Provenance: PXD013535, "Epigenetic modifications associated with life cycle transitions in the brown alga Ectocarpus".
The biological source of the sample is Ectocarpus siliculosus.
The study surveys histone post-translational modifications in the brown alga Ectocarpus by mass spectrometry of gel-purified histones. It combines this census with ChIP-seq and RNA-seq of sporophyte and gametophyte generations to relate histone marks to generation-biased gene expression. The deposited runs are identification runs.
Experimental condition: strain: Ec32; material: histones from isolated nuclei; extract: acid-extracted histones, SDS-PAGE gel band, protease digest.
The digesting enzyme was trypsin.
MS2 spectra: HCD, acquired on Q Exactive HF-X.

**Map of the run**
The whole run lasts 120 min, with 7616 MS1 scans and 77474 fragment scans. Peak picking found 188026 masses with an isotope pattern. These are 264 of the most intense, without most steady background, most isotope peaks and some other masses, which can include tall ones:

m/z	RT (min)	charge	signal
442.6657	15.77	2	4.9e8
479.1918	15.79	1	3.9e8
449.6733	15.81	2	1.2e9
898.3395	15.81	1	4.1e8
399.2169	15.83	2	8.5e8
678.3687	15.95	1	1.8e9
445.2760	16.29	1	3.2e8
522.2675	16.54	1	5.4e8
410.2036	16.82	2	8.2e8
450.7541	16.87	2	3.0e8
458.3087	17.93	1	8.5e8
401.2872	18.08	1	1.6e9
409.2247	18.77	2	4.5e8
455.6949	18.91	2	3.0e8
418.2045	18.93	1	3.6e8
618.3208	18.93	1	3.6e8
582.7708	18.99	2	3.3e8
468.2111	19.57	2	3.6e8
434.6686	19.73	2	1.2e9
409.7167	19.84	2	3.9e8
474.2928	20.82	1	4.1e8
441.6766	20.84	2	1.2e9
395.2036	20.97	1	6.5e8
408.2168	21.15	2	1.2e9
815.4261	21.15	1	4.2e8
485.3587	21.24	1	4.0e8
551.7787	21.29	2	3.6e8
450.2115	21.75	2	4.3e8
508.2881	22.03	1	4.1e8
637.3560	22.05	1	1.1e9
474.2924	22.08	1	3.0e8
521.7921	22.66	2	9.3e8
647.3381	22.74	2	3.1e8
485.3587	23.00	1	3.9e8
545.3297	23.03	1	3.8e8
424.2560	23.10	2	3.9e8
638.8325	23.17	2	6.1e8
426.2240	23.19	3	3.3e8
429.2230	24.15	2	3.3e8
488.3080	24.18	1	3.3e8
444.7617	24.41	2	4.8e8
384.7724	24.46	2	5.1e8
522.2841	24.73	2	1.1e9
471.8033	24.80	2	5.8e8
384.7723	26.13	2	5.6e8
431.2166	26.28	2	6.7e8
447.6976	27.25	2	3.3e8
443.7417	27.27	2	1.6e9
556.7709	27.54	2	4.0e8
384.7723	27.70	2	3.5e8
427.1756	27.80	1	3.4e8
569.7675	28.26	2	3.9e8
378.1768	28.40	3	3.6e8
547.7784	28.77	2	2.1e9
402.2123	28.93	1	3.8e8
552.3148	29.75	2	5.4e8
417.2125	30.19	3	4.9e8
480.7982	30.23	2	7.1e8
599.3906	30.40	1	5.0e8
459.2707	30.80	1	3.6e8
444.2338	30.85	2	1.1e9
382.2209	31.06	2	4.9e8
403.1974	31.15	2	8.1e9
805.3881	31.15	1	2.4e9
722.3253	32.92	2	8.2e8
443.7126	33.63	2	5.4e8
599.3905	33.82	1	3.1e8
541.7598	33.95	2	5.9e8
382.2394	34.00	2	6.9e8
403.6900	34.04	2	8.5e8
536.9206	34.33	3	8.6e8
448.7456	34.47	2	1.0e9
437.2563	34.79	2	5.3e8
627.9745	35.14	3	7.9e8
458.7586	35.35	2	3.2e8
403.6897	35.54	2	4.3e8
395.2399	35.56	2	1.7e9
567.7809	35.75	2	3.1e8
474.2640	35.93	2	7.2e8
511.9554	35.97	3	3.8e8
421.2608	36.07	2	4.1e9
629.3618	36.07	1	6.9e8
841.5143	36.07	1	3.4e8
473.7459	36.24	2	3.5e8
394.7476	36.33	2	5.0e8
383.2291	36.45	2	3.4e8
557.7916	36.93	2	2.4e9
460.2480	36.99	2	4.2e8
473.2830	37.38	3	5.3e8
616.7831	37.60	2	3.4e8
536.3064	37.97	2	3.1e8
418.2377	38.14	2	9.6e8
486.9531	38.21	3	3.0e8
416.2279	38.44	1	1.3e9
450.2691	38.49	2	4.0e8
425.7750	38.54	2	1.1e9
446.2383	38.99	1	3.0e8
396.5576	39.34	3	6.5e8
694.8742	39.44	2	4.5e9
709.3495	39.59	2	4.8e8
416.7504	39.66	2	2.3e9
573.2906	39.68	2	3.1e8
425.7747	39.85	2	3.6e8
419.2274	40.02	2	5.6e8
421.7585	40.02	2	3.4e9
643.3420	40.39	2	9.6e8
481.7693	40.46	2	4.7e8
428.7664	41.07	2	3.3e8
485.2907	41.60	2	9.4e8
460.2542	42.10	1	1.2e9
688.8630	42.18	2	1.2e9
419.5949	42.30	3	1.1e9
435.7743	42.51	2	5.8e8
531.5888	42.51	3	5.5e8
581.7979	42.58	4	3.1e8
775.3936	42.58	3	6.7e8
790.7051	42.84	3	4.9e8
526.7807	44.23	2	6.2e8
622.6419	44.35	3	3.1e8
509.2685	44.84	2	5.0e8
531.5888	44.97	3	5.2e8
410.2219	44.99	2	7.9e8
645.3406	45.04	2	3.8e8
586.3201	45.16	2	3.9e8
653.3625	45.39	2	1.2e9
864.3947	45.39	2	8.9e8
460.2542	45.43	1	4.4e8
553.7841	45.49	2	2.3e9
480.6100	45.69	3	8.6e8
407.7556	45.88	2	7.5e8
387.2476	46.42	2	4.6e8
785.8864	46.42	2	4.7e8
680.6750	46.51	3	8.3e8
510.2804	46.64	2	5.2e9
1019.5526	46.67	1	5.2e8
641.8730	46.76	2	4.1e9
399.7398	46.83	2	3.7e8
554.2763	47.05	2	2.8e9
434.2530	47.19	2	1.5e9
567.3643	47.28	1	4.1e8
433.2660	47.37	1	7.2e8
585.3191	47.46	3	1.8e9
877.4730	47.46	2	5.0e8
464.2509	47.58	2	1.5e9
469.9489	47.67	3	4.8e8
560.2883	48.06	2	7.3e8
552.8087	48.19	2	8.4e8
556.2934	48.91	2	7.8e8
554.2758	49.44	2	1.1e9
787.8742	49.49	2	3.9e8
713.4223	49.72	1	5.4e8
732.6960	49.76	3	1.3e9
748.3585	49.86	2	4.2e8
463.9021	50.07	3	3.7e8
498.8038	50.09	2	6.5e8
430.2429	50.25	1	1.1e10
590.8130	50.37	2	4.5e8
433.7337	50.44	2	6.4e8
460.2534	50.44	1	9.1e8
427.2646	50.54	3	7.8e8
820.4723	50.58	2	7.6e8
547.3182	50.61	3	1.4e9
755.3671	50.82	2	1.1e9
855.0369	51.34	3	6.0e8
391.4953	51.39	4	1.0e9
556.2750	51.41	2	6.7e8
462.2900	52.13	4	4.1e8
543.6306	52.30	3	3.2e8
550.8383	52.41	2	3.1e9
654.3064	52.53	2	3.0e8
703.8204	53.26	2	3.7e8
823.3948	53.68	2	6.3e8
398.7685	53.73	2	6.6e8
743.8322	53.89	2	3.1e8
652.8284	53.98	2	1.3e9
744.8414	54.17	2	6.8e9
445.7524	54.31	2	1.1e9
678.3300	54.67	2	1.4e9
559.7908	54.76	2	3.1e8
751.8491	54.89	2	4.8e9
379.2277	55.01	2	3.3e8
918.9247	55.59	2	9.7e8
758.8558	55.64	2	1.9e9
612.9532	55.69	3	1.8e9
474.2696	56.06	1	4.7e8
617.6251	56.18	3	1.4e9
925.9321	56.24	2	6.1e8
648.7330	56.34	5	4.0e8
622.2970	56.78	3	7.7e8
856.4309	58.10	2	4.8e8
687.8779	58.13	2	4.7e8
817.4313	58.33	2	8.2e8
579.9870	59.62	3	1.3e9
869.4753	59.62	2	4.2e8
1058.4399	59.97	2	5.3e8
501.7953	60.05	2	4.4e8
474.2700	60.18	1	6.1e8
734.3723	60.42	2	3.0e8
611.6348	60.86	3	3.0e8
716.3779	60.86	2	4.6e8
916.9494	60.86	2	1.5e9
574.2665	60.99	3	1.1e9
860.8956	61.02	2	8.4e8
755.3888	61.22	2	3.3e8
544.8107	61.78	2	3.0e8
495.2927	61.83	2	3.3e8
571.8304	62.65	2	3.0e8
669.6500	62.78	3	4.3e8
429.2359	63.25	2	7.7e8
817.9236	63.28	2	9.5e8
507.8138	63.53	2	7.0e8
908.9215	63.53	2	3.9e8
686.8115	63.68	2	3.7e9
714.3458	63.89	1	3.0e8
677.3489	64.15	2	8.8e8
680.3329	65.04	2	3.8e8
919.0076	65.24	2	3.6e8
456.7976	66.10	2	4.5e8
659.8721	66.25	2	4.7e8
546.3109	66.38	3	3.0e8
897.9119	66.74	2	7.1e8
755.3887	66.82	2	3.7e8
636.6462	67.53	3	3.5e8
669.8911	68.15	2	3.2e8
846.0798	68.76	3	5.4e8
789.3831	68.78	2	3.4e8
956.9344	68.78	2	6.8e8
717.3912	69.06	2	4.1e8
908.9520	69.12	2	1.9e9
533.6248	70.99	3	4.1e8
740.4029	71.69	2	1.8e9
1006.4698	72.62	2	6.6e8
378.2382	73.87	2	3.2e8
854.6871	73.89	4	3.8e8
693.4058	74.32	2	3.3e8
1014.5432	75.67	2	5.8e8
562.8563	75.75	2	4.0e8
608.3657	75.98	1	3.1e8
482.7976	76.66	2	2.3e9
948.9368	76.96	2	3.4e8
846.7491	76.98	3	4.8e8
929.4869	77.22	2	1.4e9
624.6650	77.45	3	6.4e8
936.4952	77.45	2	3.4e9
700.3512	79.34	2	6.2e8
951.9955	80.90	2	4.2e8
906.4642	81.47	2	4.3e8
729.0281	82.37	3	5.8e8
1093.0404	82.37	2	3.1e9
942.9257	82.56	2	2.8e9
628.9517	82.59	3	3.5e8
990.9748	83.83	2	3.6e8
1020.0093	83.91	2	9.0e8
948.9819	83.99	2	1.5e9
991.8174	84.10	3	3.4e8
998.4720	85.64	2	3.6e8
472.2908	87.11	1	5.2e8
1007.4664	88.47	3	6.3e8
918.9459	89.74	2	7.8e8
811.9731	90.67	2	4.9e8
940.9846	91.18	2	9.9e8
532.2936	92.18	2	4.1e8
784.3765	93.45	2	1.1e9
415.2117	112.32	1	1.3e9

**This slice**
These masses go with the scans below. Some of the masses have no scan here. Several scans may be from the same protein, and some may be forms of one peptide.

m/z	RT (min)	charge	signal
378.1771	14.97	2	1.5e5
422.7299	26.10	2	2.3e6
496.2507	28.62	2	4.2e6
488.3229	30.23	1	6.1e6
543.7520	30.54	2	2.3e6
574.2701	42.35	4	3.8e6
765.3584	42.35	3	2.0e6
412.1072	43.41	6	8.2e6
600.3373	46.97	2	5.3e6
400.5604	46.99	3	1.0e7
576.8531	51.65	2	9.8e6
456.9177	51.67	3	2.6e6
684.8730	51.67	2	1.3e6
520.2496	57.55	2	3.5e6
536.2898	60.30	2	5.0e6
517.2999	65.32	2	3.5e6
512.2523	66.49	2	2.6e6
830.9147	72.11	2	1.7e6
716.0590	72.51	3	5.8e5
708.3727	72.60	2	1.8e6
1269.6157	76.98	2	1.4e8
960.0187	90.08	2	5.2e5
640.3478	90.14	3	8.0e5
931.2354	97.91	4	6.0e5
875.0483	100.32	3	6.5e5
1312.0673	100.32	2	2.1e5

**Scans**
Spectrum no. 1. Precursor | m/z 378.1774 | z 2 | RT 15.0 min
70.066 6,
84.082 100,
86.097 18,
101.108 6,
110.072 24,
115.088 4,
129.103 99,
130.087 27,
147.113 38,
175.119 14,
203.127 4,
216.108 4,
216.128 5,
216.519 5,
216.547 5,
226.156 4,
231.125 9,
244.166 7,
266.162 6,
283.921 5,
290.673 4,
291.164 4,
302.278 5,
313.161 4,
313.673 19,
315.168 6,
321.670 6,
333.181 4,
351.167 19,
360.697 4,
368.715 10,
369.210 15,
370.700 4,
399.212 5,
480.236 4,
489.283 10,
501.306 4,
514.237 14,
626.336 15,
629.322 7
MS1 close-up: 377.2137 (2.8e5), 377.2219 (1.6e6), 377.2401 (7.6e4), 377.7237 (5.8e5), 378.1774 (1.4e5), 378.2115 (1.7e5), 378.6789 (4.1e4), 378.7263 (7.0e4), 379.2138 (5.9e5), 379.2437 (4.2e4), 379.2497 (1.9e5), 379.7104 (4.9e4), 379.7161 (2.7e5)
Assignment: unassigned

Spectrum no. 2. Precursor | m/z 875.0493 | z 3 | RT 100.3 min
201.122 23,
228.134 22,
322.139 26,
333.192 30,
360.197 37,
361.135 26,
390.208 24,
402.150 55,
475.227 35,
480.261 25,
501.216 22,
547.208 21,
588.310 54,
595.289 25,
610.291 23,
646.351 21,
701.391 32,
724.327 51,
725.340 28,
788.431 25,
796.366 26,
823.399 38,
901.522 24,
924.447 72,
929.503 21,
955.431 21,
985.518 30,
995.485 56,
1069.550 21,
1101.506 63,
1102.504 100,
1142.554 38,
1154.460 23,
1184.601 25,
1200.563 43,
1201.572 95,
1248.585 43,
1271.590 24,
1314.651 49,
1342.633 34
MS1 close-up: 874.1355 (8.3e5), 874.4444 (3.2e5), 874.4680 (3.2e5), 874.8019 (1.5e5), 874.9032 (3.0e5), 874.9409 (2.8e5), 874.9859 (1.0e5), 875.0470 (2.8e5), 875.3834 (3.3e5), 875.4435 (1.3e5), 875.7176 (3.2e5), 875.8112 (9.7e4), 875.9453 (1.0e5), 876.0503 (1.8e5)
Assignment: SSADWGDSM[+15.9949]QSLAEFATVEDFWK [0.99]
Peaks accounted for:
mz,ion
333.192,y2
361.135,b4
480.261,y3
595.289,y4
724.327,y5
823.399,y6
924.447,y7
995.485,y8
1142.554,y9
1271.590,y10
1342.633,y11

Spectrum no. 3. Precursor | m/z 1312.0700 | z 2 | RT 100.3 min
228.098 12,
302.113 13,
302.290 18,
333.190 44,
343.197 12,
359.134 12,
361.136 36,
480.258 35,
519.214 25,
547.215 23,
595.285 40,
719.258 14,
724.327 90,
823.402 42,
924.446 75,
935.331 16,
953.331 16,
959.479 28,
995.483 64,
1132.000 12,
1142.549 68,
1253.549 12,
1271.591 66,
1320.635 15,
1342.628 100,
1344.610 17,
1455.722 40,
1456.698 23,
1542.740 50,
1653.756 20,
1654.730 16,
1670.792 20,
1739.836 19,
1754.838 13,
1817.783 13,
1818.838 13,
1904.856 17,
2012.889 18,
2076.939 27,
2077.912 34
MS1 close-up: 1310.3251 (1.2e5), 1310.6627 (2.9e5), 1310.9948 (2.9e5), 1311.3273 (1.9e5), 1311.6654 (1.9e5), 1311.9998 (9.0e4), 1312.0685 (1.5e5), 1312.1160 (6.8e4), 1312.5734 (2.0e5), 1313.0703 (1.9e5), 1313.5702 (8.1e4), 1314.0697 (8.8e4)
Same neutral mass as scan 2, at another charge and at about the same time. The peaks in common include scan 2's y4, y5, y6, y7, y8, y9, y10 and y11.
Assignment: SSADWGDSM[+15.9949]QSLAEFATVEDFWK [0.99]
Peaks accounted for:
mz,ion
228.098,b3-H2O
302.113,int(DW)
333.190,y2
359.134,int(DWG)
361.136,b4
480.258,y3
547.215,b5
595.285,y4
719.258,b7
724.327,y5
823.402,y6
924.446,y7
935.331,b9-H2O
953.331,b9
995.483,y8
1132.000,y19²⁺
1142.549,y9
1271.591,y10
1342.628,y11
1455.722,y12
1542.740,y13
1653.756,y14-NH3
1670.792,y14
1904.856,y16
2076.939,y18

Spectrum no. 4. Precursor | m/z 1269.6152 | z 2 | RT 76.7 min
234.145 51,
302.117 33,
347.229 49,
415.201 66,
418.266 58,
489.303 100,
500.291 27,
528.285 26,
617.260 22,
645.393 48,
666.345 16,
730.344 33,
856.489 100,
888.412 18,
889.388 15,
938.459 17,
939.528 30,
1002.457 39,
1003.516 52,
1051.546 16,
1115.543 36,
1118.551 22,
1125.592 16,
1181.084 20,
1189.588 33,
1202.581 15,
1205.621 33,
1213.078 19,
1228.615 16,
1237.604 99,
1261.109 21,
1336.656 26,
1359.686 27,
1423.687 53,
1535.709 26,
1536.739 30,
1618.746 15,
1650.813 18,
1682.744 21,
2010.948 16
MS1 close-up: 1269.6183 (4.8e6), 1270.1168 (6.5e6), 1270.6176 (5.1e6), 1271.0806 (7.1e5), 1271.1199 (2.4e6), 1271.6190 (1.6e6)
Assignment: not identified

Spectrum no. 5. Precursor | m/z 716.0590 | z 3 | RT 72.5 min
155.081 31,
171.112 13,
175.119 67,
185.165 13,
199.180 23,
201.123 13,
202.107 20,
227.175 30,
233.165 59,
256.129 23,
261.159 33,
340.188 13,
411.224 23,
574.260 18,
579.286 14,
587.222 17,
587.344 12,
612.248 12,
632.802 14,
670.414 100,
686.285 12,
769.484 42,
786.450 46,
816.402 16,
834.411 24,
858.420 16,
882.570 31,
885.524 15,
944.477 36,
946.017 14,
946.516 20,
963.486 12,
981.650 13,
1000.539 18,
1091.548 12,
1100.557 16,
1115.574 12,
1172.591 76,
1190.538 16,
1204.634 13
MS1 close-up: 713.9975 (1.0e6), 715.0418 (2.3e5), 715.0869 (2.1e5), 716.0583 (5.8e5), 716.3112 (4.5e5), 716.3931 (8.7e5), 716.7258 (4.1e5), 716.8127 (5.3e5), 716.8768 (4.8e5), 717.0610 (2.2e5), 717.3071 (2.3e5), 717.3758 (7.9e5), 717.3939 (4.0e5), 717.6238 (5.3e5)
Assignment: GPTPGSHSLPSM[+15.9949]VLVPLEALK [0.90]
Peaks accounted for:
mz,ion
155.081,b2
256.129,b3
340.188,int(PLE)
411.224,int(PLEA)
574.260,b12-H2O²⁺
579.286,int(PGSHSL)
632.802,b13²⁺
670.414,y6
769.484,y7
816.402,b9-H2O
834.411,b9
882.570,y8
946.017,y18²⁺
946.516,y18²⁺ 13C
981.650,y9
1000.539,b20²⁺

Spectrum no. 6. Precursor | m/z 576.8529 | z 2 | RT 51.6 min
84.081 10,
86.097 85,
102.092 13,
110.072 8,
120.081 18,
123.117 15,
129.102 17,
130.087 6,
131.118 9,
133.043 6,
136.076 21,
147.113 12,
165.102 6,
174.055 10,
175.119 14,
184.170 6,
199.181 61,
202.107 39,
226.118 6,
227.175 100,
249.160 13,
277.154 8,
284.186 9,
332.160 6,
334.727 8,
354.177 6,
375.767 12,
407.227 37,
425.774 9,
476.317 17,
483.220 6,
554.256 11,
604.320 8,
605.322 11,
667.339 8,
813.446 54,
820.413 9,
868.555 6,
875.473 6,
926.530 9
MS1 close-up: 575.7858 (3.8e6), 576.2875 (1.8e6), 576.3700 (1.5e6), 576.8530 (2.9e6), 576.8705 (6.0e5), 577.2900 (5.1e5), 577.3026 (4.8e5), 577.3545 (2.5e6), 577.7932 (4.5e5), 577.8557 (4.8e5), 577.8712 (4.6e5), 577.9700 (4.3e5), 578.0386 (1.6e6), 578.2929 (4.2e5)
Assignment: ILIPQQEAIK [0.90]
Peaks accounted for:
mz,ion
84.081,imm K-NH3
86.097,imm L/I
129.102,y1-H2O
130.087,y1-NH3
147.113,y1
199.181,a2
226.118,int(PQ)
227.175,b2
354.177,int(PQQ)
407.227,y7²⁺
483.220,int(PQQE)
554.256,int(PQQEA)
667.339,int(PQQEAI)
813.446,y7
926.530,y8

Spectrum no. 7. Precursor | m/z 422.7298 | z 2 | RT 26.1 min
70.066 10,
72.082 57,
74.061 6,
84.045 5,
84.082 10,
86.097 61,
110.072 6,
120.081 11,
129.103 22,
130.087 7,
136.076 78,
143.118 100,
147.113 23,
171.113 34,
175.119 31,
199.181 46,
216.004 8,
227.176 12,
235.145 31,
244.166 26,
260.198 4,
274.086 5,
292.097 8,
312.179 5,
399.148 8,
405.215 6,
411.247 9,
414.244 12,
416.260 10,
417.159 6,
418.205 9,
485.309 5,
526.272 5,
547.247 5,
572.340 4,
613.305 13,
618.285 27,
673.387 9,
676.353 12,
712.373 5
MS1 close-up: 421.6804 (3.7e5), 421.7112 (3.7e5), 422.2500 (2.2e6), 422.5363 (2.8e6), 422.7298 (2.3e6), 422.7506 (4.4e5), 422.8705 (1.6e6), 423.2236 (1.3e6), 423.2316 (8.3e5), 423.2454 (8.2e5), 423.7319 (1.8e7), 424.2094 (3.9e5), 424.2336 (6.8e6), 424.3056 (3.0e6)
Assignment: LIAEAGDR [0.75]
Peaks accounted for:
mz,ion
84.045,imm E-H2O
86.097,imm L/I
175.119,y1
199.181,a2
227.176,b2
418.205,y4
547.247,y5
618.285,y6
Likely co-fragmented peptide: YVGSM[+15.9949]VSDVHR [z=3] - y2 312.179, y3 411.247, y4 526.272, y5 613.305, y6 712.373

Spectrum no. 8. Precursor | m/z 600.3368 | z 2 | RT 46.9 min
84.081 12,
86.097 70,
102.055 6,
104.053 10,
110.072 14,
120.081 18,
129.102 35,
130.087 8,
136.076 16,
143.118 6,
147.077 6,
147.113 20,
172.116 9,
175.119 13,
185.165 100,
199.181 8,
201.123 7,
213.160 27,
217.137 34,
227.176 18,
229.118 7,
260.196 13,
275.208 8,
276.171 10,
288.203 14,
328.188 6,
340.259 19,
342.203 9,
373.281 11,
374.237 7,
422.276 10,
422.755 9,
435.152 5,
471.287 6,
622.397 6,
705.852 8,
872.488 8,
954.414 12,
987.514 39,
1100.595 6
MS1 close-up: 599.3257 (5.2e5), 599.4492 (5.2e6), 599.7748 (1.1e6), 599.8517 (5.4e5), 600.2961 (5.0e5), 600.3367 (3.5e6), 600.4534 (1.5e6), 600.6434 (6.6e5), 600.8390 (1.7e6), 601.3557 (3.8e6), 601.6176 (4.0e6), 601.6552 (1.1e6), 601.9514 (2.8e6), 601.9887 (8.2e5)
Assignment: VIDSYSIFKK [0.99]
Peaks accounted for:
mz,ion
84.081,imm K-NH3
86.097,imm L/I
120.081,imm F
129.102,y1-H2O
130.087,y1-NH3
136.076,imm Y
147.113,y1
185.165,a2
201.123,int(SI)
213.160,b2
229.118,int(ID)
275.208,y2
276.171,int(FK)
328.188,b3
422.276,y3
622.397,y5
872.488,y7
987.514,y8
1100.595,y9

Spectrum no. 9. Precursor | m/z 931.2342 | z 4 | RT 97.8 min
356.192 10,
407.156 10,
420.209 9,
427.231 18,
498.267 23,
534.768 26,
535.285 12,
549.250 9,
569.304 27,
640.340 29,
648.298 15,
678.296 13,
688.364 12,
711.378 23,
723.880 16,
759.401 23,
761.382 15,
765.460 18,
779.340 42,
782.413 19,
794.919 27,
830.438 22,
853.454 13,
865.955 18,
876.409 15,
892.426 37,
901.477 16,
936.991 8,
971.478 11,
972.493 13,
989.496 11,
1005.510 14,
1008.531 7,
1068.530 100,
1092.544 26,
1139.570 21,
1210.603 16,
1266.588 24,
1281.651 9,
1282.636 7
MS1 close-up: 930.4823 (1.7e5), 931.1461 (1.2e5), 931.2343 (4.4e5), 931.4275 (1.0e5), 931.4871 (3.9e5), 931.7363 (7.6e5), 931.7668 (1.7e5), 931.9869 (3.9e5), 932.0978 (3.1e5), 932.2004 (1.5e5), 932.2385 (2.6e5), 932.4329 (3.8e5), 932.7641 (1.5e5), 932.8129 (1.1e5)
Assignment: no reliable match

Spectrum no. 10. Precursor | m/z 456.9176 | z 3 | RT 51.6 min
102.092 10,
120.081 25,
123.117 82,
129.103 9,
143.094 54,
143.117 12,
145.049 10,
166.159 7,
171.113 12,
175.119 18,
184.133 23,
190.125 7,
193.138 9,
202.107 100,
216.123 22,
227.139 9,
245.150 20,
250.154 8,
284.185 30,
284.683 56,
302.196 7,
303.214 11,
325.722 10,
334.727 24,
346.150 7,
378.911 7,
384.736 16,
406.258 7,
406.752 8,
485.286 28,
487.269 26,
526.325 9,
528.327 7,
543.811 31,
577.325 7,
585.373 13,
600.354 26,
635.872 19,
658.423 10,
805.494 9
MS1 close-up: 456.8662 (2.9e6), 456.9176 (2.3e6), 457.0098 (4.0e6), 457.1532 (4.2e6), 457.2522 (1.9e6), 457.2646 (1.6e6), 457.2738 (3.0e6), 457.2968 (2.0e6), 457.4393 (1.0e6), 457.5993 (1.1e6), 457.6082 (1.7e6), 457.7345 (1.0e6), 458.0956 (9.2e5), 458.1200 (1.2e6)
Assignment: NTGGPHFSIAIVR [0.90]
Peaks accounted for:
mz,ion
120.081,imm F
175.119,y1
577.325,y11²⁺
658.423,y6
805.494,y7

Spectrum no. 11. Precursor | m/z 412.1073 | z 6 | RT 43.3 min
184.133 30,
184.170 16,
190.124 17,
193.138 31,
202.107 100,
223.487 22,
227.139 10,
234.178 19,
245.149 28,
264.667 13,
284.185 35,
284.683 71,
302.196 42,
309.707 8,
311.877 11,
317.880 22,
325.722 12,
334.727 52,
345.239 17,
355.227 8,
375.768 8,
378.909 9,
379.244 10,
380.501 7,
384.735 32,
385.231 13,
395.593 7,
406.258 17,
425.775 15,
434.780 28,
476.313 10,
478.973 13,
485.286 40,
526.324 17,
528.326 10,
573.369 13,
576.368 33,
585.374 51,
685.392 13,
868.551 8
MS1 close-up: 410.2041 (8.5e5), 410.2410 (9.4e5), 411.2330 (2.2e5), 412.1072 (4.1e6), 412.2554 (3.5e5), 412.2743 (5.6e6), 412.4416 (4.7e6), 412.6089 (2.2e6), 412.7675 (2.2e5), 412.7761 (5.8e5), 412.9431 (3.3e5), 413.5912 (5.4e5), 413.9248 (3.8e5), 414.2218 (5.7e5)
Assignment: unknown

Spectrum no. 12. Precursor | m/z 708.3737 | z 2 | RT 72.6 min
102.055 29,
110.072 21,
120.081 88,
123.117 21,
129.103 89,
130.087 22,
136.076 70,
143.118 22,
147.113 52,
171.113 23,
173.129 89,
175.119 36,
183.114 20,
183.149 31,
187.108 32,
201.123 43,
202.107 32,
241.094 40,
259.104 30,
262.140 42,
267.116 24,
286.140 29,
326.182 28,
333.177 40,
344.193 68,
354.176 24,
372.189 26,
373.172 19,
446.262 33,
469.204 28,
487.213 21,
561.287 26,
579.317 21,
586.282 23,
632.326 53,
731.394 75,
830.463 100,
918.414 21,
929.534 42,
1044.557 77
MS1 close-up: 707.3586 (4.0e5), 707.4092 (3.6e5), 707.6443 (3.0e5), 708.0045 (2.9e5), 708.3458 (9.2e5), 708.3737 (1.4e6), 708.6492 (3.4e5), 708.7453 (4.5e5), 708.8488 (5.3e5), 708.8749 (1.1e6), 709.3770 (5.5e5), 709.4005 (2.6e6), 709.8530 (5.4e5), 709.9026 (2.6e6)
Assignment: GGSGLDVVVADIADK [0.99]
Peaks accounted for:
mz,ion
129.103,y1-H2O
130.087,y1-NH3
143.118,int(GL-CO)
147.113,y1
171.113,int(GL)
241.094,b4-H2O
259.104,b4
262.140,y2
286.140,int(GLD)
333.177,y3
344.193,a5
354.176,b5-H2O
372.189,b5
373.172,int(SGLD)
446.262,y4
469.204,b6-H2O
487.213,b6
561.287,y5
586.282,b7
632.326,y6
731.394,y7
830.463,y8
929.534,y9
1044.557,y10

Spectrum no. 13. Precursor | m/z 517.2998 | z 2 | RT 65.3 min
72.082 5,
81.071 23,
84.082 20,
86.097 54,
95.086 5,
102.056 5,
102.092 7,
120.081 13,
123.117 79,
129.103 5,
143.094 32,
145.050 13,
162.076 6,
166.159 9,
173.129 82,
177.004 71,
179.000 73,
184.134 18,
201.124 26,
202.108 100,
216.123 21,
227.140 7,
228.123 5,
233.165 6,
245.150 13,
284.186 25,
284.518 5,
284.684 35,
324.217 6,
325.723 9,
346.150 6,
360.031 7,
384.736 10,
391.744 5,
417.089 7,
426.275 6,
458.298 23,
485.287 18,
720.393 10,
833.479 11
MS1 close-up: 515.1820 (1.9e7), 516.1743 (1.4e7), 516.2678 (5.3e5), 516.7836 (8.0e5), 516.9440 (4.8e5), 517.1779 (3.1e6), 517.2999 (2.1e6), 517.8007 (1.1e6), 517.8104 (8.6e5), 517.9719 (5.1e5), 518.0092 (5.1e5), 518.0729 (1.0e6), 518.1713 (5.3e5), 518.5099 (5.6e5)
Assignment: SIIFDPTLK [0.90]
Peaks accounted for:
mz,ion
84.082,imm K-NH3
86.097,imm L/I
120.081,imm F
129.103,y1-H2O
173.129,a2
201.124,b2
458.298,y4
720.393,y6
833.479,y7

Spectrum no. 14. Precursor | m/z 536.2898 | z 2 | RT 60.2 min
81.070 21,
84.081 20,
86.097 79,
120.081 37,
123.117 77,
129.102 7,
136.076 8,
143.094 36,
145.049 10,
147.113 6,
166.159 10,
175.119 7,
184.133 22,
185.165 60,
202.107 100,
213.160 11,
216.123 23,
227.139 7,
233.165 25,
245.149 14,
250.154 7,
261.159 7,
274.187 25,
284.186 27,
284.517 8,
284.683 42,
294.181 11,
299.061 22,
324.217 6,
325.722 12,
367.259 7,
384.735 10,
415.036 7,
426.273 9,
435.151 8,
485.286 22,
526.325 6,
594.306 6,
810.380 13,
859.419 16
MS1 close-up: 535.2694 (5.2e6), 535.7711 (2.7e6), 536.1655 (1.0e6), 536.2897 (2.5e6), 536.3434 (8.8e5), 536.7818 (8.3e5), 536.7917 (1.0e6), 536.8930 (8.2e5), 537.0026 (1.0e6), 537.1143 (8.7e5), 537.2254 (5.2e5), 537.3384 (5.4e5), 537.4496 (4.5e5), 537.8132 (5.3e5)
Against scan 8, the neutral mass is about 128.09 Da lighter. The peaks in common include that scan's b2 and y1. Moved by the same mass: scan 8's y3 to 294.181 (y2 here), y8 to 859.419 (y7 here).
Assignment: VIDSYSIFK [0.90]
Peaks accounted for:
mz,ion
84.081,imm K-NH3
86.097,imm L/I
120.081,imm F
129.102,y1-H2O
136.076,imm Y
147.113,y1
185.165,a2
213.160,b2
294.181,y2
859.419,y7

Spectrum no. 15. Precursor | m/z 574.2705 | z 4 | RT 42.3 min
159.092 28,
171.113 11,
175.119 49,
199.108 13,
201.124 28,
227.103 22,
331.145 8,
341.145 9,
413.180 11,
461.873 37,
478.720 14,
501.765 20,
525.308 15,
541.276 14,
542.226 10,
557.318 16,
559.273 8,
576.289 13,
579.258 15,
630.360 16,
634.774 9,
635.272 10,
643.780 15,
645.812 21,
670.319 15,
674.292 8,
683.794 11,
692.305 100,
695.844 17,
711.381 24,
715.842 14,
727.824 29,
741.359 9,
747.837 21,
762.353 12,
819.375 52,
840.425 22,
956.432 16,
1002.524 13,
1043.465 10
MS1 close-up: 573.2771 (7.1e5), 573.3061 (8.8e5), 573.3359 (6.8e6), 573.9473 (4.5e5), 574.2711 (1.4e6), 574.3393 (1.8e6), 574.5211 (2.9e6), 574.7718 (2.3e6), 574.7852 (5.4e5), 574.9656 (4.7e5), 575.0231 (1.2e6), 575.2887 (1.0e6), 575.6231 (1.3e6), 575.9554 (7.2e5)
Assignment: GIKPEWEAPENSHGGEWQSR [0.99]
Peaks accounted for:
mz,ion
159.092,imm W
171.113,b2
175.119,y1
199.108,int(PE-CO)
227.103,int(PE)
341.145,int(PEN)
413.180,int(PEW)
461.873,y12³⁺
478.720,y8²⁺
525.308,b5
541.276,int(KPEW)
542.226,int(PEWE)
576.289,y4
579.258,y10²⁺
634.774,y11-H2O²⁺
635.272,y11-NH3²⁺
643.780,y11²⁺
683.794,y12-NH3²⁺
692.305,y12²⁺
711.381,b6
727.824,y13²⁺
762.353,y6
819.375,y7
840.425,b7
956.432,y8
1043.465,y9

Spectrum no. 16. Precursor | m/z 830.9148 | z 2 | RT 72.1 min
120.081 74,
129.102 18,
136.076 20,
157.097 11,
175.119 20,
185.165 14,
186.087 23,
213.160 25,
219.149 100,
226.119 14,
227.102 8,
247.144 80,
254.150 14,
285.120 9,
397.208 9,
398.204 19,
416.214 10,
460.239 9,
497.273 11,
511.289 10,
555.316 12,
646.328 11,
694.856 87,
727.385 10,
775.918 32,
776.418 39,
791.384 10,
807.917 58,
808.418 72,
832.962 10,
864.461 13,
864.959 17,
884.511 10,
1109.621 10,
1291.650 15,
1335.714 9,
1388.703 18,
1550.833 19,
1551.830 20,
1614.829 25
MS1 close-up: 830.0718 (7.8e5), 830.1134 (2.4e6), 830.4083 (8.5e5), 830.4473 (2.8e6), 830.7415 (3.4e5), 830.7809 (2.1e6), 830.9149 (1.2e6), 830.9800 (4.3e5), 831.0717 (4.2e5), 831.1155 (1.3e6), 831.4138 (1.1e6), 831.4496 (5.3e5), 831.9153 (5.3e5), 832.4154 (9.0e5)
Assignment: NASPPLDLSEYDALR [0.90]
Peaks accounted for:
mz,ion
136.076,imm Y
175.119,y1
186.087,b2
646.328,y11²⁺
694.856,y12²⁺
808.418,b8
1291.650,y11
1388.703,y12
Likely co-fragmented peptide: VILPEPQPLLTPESK [z=2] - b2 213.160, y4 460.239, y8 884.511, y10 1109.621, y12 1335.714

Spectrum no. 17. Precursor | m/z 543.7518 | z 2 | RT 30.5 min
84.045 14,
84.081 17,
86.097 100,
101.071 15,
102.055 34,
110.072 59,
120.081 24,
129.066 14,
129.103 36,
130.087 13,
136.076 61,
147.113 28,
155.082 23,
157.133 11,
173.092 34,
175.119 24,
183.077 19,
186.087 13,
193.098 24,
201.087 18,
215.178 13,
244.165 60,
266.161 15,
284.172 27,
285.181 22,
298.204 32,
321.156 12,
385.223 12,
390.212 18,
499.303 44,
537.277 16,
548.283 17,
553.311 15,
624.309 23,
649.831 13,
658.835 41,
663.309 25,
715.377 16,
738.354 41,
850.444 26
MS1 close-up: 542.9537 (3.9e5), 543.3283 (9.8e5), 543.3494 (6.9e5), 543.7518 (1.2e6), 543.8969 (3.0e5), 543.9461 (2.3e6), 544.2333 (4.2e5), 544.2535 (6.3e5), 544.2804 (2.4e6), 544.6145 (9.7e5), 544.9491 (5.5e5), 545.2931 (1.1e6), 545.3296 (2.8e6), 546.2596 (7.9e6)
Assignment: GAGYNSFSGAR [0.99]
Peaks accounted for:
mz,ion
101.071,a2
120.081,imm F
129.066,b2
136.076,imm Y
175.119,y1
186.087,b3
390.212,y4
537.277,y5
624.309,y6
738.354,y7

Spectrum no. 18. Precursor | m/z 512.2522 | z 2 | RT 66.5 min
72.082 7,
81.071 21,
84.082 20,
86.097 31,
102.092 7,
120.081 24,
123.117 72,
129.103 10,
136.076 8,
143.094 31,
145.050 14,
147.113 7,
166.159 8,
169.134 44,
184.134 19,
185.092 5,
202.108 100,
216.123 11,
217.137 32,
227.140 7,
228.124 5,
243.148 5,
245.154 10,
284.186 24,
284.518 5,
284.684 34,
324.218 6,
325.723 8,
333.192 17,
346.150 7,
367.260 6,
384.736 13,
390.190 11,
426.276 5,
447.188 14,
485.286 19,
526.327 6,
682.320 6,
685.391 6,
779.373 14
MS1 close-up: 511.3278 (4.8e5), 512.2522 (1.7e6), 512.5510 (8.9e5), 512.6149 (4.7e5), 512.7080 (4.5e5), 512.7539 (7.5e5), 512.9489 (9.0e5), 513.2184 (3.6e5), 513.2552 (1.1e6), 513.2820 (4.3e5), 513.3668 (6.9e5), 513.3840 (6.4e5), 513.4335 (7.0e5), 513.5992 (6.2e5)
Assignment: LMPSFDWK [0.98]
Peaks accounted for:
mz,ion
84.082,imm K-NH3
86.097,imm L/I
120.081,imm F
129.103,y1-H2O
147.113,y1
217.137,a2
333.192,y2
390.190,y6²⁺
447.188,int(PSFD)
682.320,y5
779.373,y6

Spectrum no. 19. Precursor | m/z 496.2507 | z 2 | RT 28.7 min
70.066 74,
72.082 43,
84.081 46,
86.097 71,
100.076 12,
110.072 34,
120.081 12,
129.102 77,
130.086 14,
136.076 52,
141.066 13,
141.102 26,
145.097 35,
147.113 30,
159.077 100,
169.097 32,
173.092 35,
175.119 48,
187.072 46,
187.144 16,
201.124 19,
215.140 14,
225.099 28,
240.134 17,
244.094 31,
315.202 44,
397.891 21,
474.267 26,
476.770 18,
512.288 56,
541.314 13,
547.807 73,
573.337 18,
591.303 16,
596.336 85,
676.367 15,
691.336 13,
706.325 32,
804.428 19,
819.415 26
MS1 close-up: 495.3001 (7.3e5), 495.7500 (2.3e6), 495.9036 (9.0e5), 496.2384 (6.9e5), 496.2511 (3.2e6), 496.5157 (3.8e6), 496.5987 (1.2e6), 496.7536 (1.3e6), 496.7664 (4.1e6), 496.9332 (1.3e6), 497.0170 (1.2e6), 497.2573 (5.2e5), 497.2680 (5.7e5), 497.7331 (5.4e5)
Assignment: unidentified

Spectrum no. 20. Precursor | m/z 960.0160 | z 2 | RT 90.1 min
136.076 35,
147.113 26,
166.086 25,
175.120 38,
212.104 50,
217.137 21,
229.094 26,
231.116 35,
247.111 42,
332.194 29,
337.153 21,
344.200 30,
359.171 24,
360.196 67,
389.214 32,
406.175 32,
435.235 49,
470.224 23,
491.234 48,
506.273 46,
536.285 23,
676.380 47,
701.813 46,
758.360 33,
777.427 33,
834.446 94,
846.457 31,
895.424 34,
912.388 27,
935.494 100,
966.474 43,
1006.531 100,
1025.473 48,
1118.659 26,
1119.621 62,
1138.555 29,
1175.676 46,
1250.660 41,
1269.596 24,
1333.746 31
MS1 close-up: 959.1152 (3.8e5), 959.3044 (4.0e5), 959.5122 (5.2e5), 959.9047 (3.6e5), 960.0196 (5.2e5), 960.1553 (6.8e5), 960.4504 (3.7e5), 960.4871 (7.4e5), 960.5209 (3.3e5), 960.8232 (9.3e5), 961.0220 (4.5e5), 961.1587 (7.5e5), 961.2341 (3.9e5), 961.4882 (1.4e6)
Assignment: LNPNFSAGPFELTIASIK [0.85]
Peaks accounted for:
mz,ion
147.113,y1
846.457,y16²⁺
1118.659,y10
1175.676,y11
1333.746,y13

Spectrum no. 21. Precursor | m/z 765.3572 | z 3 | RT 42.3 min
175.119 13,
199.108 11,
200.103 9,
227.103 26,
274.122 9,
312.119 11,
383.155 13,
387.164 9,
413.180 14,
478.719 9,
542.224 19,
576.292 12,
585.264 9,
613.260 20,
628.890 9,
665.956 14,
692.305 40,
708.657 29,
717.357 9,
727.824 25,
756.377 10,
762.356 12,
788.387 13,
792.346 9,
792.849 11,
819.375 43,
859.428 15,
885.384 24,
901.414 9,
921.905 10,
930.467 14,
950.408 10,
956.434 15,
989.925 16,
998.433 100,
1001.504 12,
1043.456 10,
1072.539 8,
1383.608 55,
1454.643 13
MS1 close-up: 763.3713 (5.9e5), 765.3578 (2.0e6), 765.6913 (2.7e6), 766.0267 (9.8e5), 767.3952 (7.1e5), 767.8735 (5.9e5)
Same neutral mass as scan 15, in a different charge state and at about the same time. The peaks in common include that scan's y4, y6, y7, y8, y8²⁺, y9, y12²⁺ and y13²⁺.
Assignment: GIKPEWEAPENSHGGEWQSR [0.99]
Peaks accounted for:
mz,ion
175.119,y1
199.108,int(PE-CO)
227.103,int(PE)
387.164,int(WEA)
413.180,int(PEW)
478.719,y8²⁺
542.224,int(PEWE)
576.292,y4
613.260,int(PEWEA)
665.956,y17³⁺
692.305,y12²⁺
708.657,y18³⁺
727.824,y13²⁺
762.356,y6
792.346,y14²⁺
792.849,y14²⁺ 13C
819.375,y7
885.384,y15²⁺
956.434,y8
989.925,y17-NH3²⁺
998.433,y17²⁺
1043.456,y9
1383.608,y12
1454.643,y13

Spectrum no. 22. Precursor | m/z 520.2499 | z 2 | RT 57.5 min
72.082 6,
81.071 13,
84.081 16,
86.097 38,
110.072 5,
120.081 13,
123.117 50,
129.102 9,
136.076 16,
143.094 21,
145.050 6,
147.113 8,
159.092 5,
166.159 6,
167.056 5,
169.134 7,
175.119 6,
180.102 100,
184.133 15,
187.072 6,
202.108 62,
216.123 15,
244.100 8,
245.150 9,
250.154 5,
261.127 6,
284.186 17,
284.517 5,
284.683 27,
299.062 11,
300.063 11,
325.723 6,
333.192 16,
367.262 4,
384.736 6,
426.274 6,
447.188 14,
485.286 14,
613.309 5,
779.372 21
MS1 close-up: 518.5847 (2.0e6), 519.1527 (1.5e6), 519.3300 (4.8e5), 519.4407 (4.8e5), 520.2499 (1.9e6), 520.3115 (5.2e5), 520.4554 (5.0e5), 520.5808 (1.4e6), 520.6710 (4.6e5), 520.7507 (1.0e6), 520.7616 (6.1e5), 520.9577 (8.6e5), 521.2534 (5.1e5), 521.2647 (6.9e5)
Relative to scan 18, this peptide measures about 16.00 Da heavier. Shared peaks include scan 18's y1, y2 and y6.
Assignment: LM[+15.9949]PSFDWK [0.90]
Peaks accounted for:
mz,ion
84.081,imm K-NH3
86.097,imm L/I
120.081,imm F
129.102,y1-H2O
147.113,y1
159.092,imm W
261.127,b2
333.192,y2
779.372,y6

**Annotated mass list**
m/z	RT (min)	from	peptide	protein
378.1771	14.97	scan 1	unassigned	-
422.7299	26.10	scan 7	LIAEAGDR (uncertain)	Heterokaryon incompatibility domain-containing protein (D7FSV0), if the peptide is right
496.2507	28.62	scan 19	unassigned	-
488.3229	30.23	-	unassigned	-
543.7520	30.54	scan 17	GAGYNSFSGAR	Heterokaryon incompatibility domain-containing protein (D7FSV0)
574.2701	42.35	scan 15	GIKPEWEAPENSHGGEWQSR	EIF4E-like1
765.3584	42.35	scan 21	GIKPEWEAPENSHGGEWQSR	EIF4E-like1
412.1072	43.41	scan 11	unassigned	-
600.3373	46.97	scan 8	VIDSYSIFKK	EIF4E-like1
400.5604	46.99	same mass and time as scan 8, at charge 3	VIDSYSIFKK	EIF4E-like1
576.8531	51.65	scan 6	ILIPQQEAIK	FYVE-type domain-containing protein (D7G093)
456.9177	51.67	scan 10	NTGGPHFSIAIVR	FYVE-type domain-containing protein (D7G093)
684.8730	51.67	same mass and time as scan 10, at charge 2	NTGGPHFSIAIVR	FYVE-type domain-containing protein (D7G093)
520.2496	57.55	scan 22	LM[+15.9949]PSFDWK	EIF4E-like1
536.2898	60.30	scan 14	VIDSYSIFK	EIF4E-like1
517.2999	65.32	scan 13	SIIFDPTLK	FYVE-type domain-containing protein (D7G093)
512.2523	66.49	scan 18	LMPSFDWK	EIF4E-like1
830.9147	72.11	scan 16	NASPPLDLSEYDALR	NADH:ubiquinone oxidoreductase intermediate-associated protein 30 domain-containing protein (D8LL63)
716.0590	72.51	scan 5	GPTPGSHSLPSM[+15.9949]VLVPLEALK	Heterokaryon incompatibility domain-containing protein (D7FSV0)
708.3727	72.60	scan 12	GGSGLDVVVADIADK	NADH:ubiquinone oxidoreductase intermediate-associated protein 30 domain-containing protein (D8LL63)
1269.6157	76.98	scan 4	unassigned	-
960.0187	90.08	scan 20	LNPNFSAGPFELTIASIK	NADH:ubiquinone oxidoreductase intermediate-associated protein 30 domain-containing protein (D8LL63)
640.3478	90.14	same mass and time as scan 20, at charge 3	LNPNFSAGPFELTIASIK	NADH:ubiquinone oxidoreductase intermediate-associated protein 30 domain-containing protein (D8LL63)
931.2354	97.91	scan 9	unassigned	-
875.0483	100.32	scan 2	SSADWGDSM[+15.9949]QSLAEFATVEDFWK	EIF4E-like1
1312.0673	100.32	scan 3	SSADWGDSM[+15.9949]QSLAEFATVEDFWK	EIF4E-like1

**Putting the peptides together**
- Scans 2, 3, 8, 14, 15, 18, 21 and 22: 5 peptides of Eukaryotic translation initiation factor 4E-like 1 (EIF4E-like1, D8LTT3). These scans cover residues 26-48, 73-102 and 182-189 of its 194 residues.
- Scans 5 and 17: 2 peptides of Heterokaryon incompatibility domain-containing protein (Esi_0240_0027, D7FSV0). These scans cover residues 285-295 and 484-504 of its 794 residues. Scan 7 may belong here too.
- Scans 6, 10 and 13: 3 peptides of FYVE-type domain-containing protein (Esi_0399_0007, D7G093). These scans cover residues 79-87, 97-106 and 129-141 of its 161 residues.
- Scans 12, 16 and 20: 3 peptides of NADH:ubiquinone oxidoreductase intermediate-associated protein 30 domain-containing protein (Esi_0322_0034, D8LL63). These scans cover residues 20-34, 183-197 and 279-296 of its 476 residues.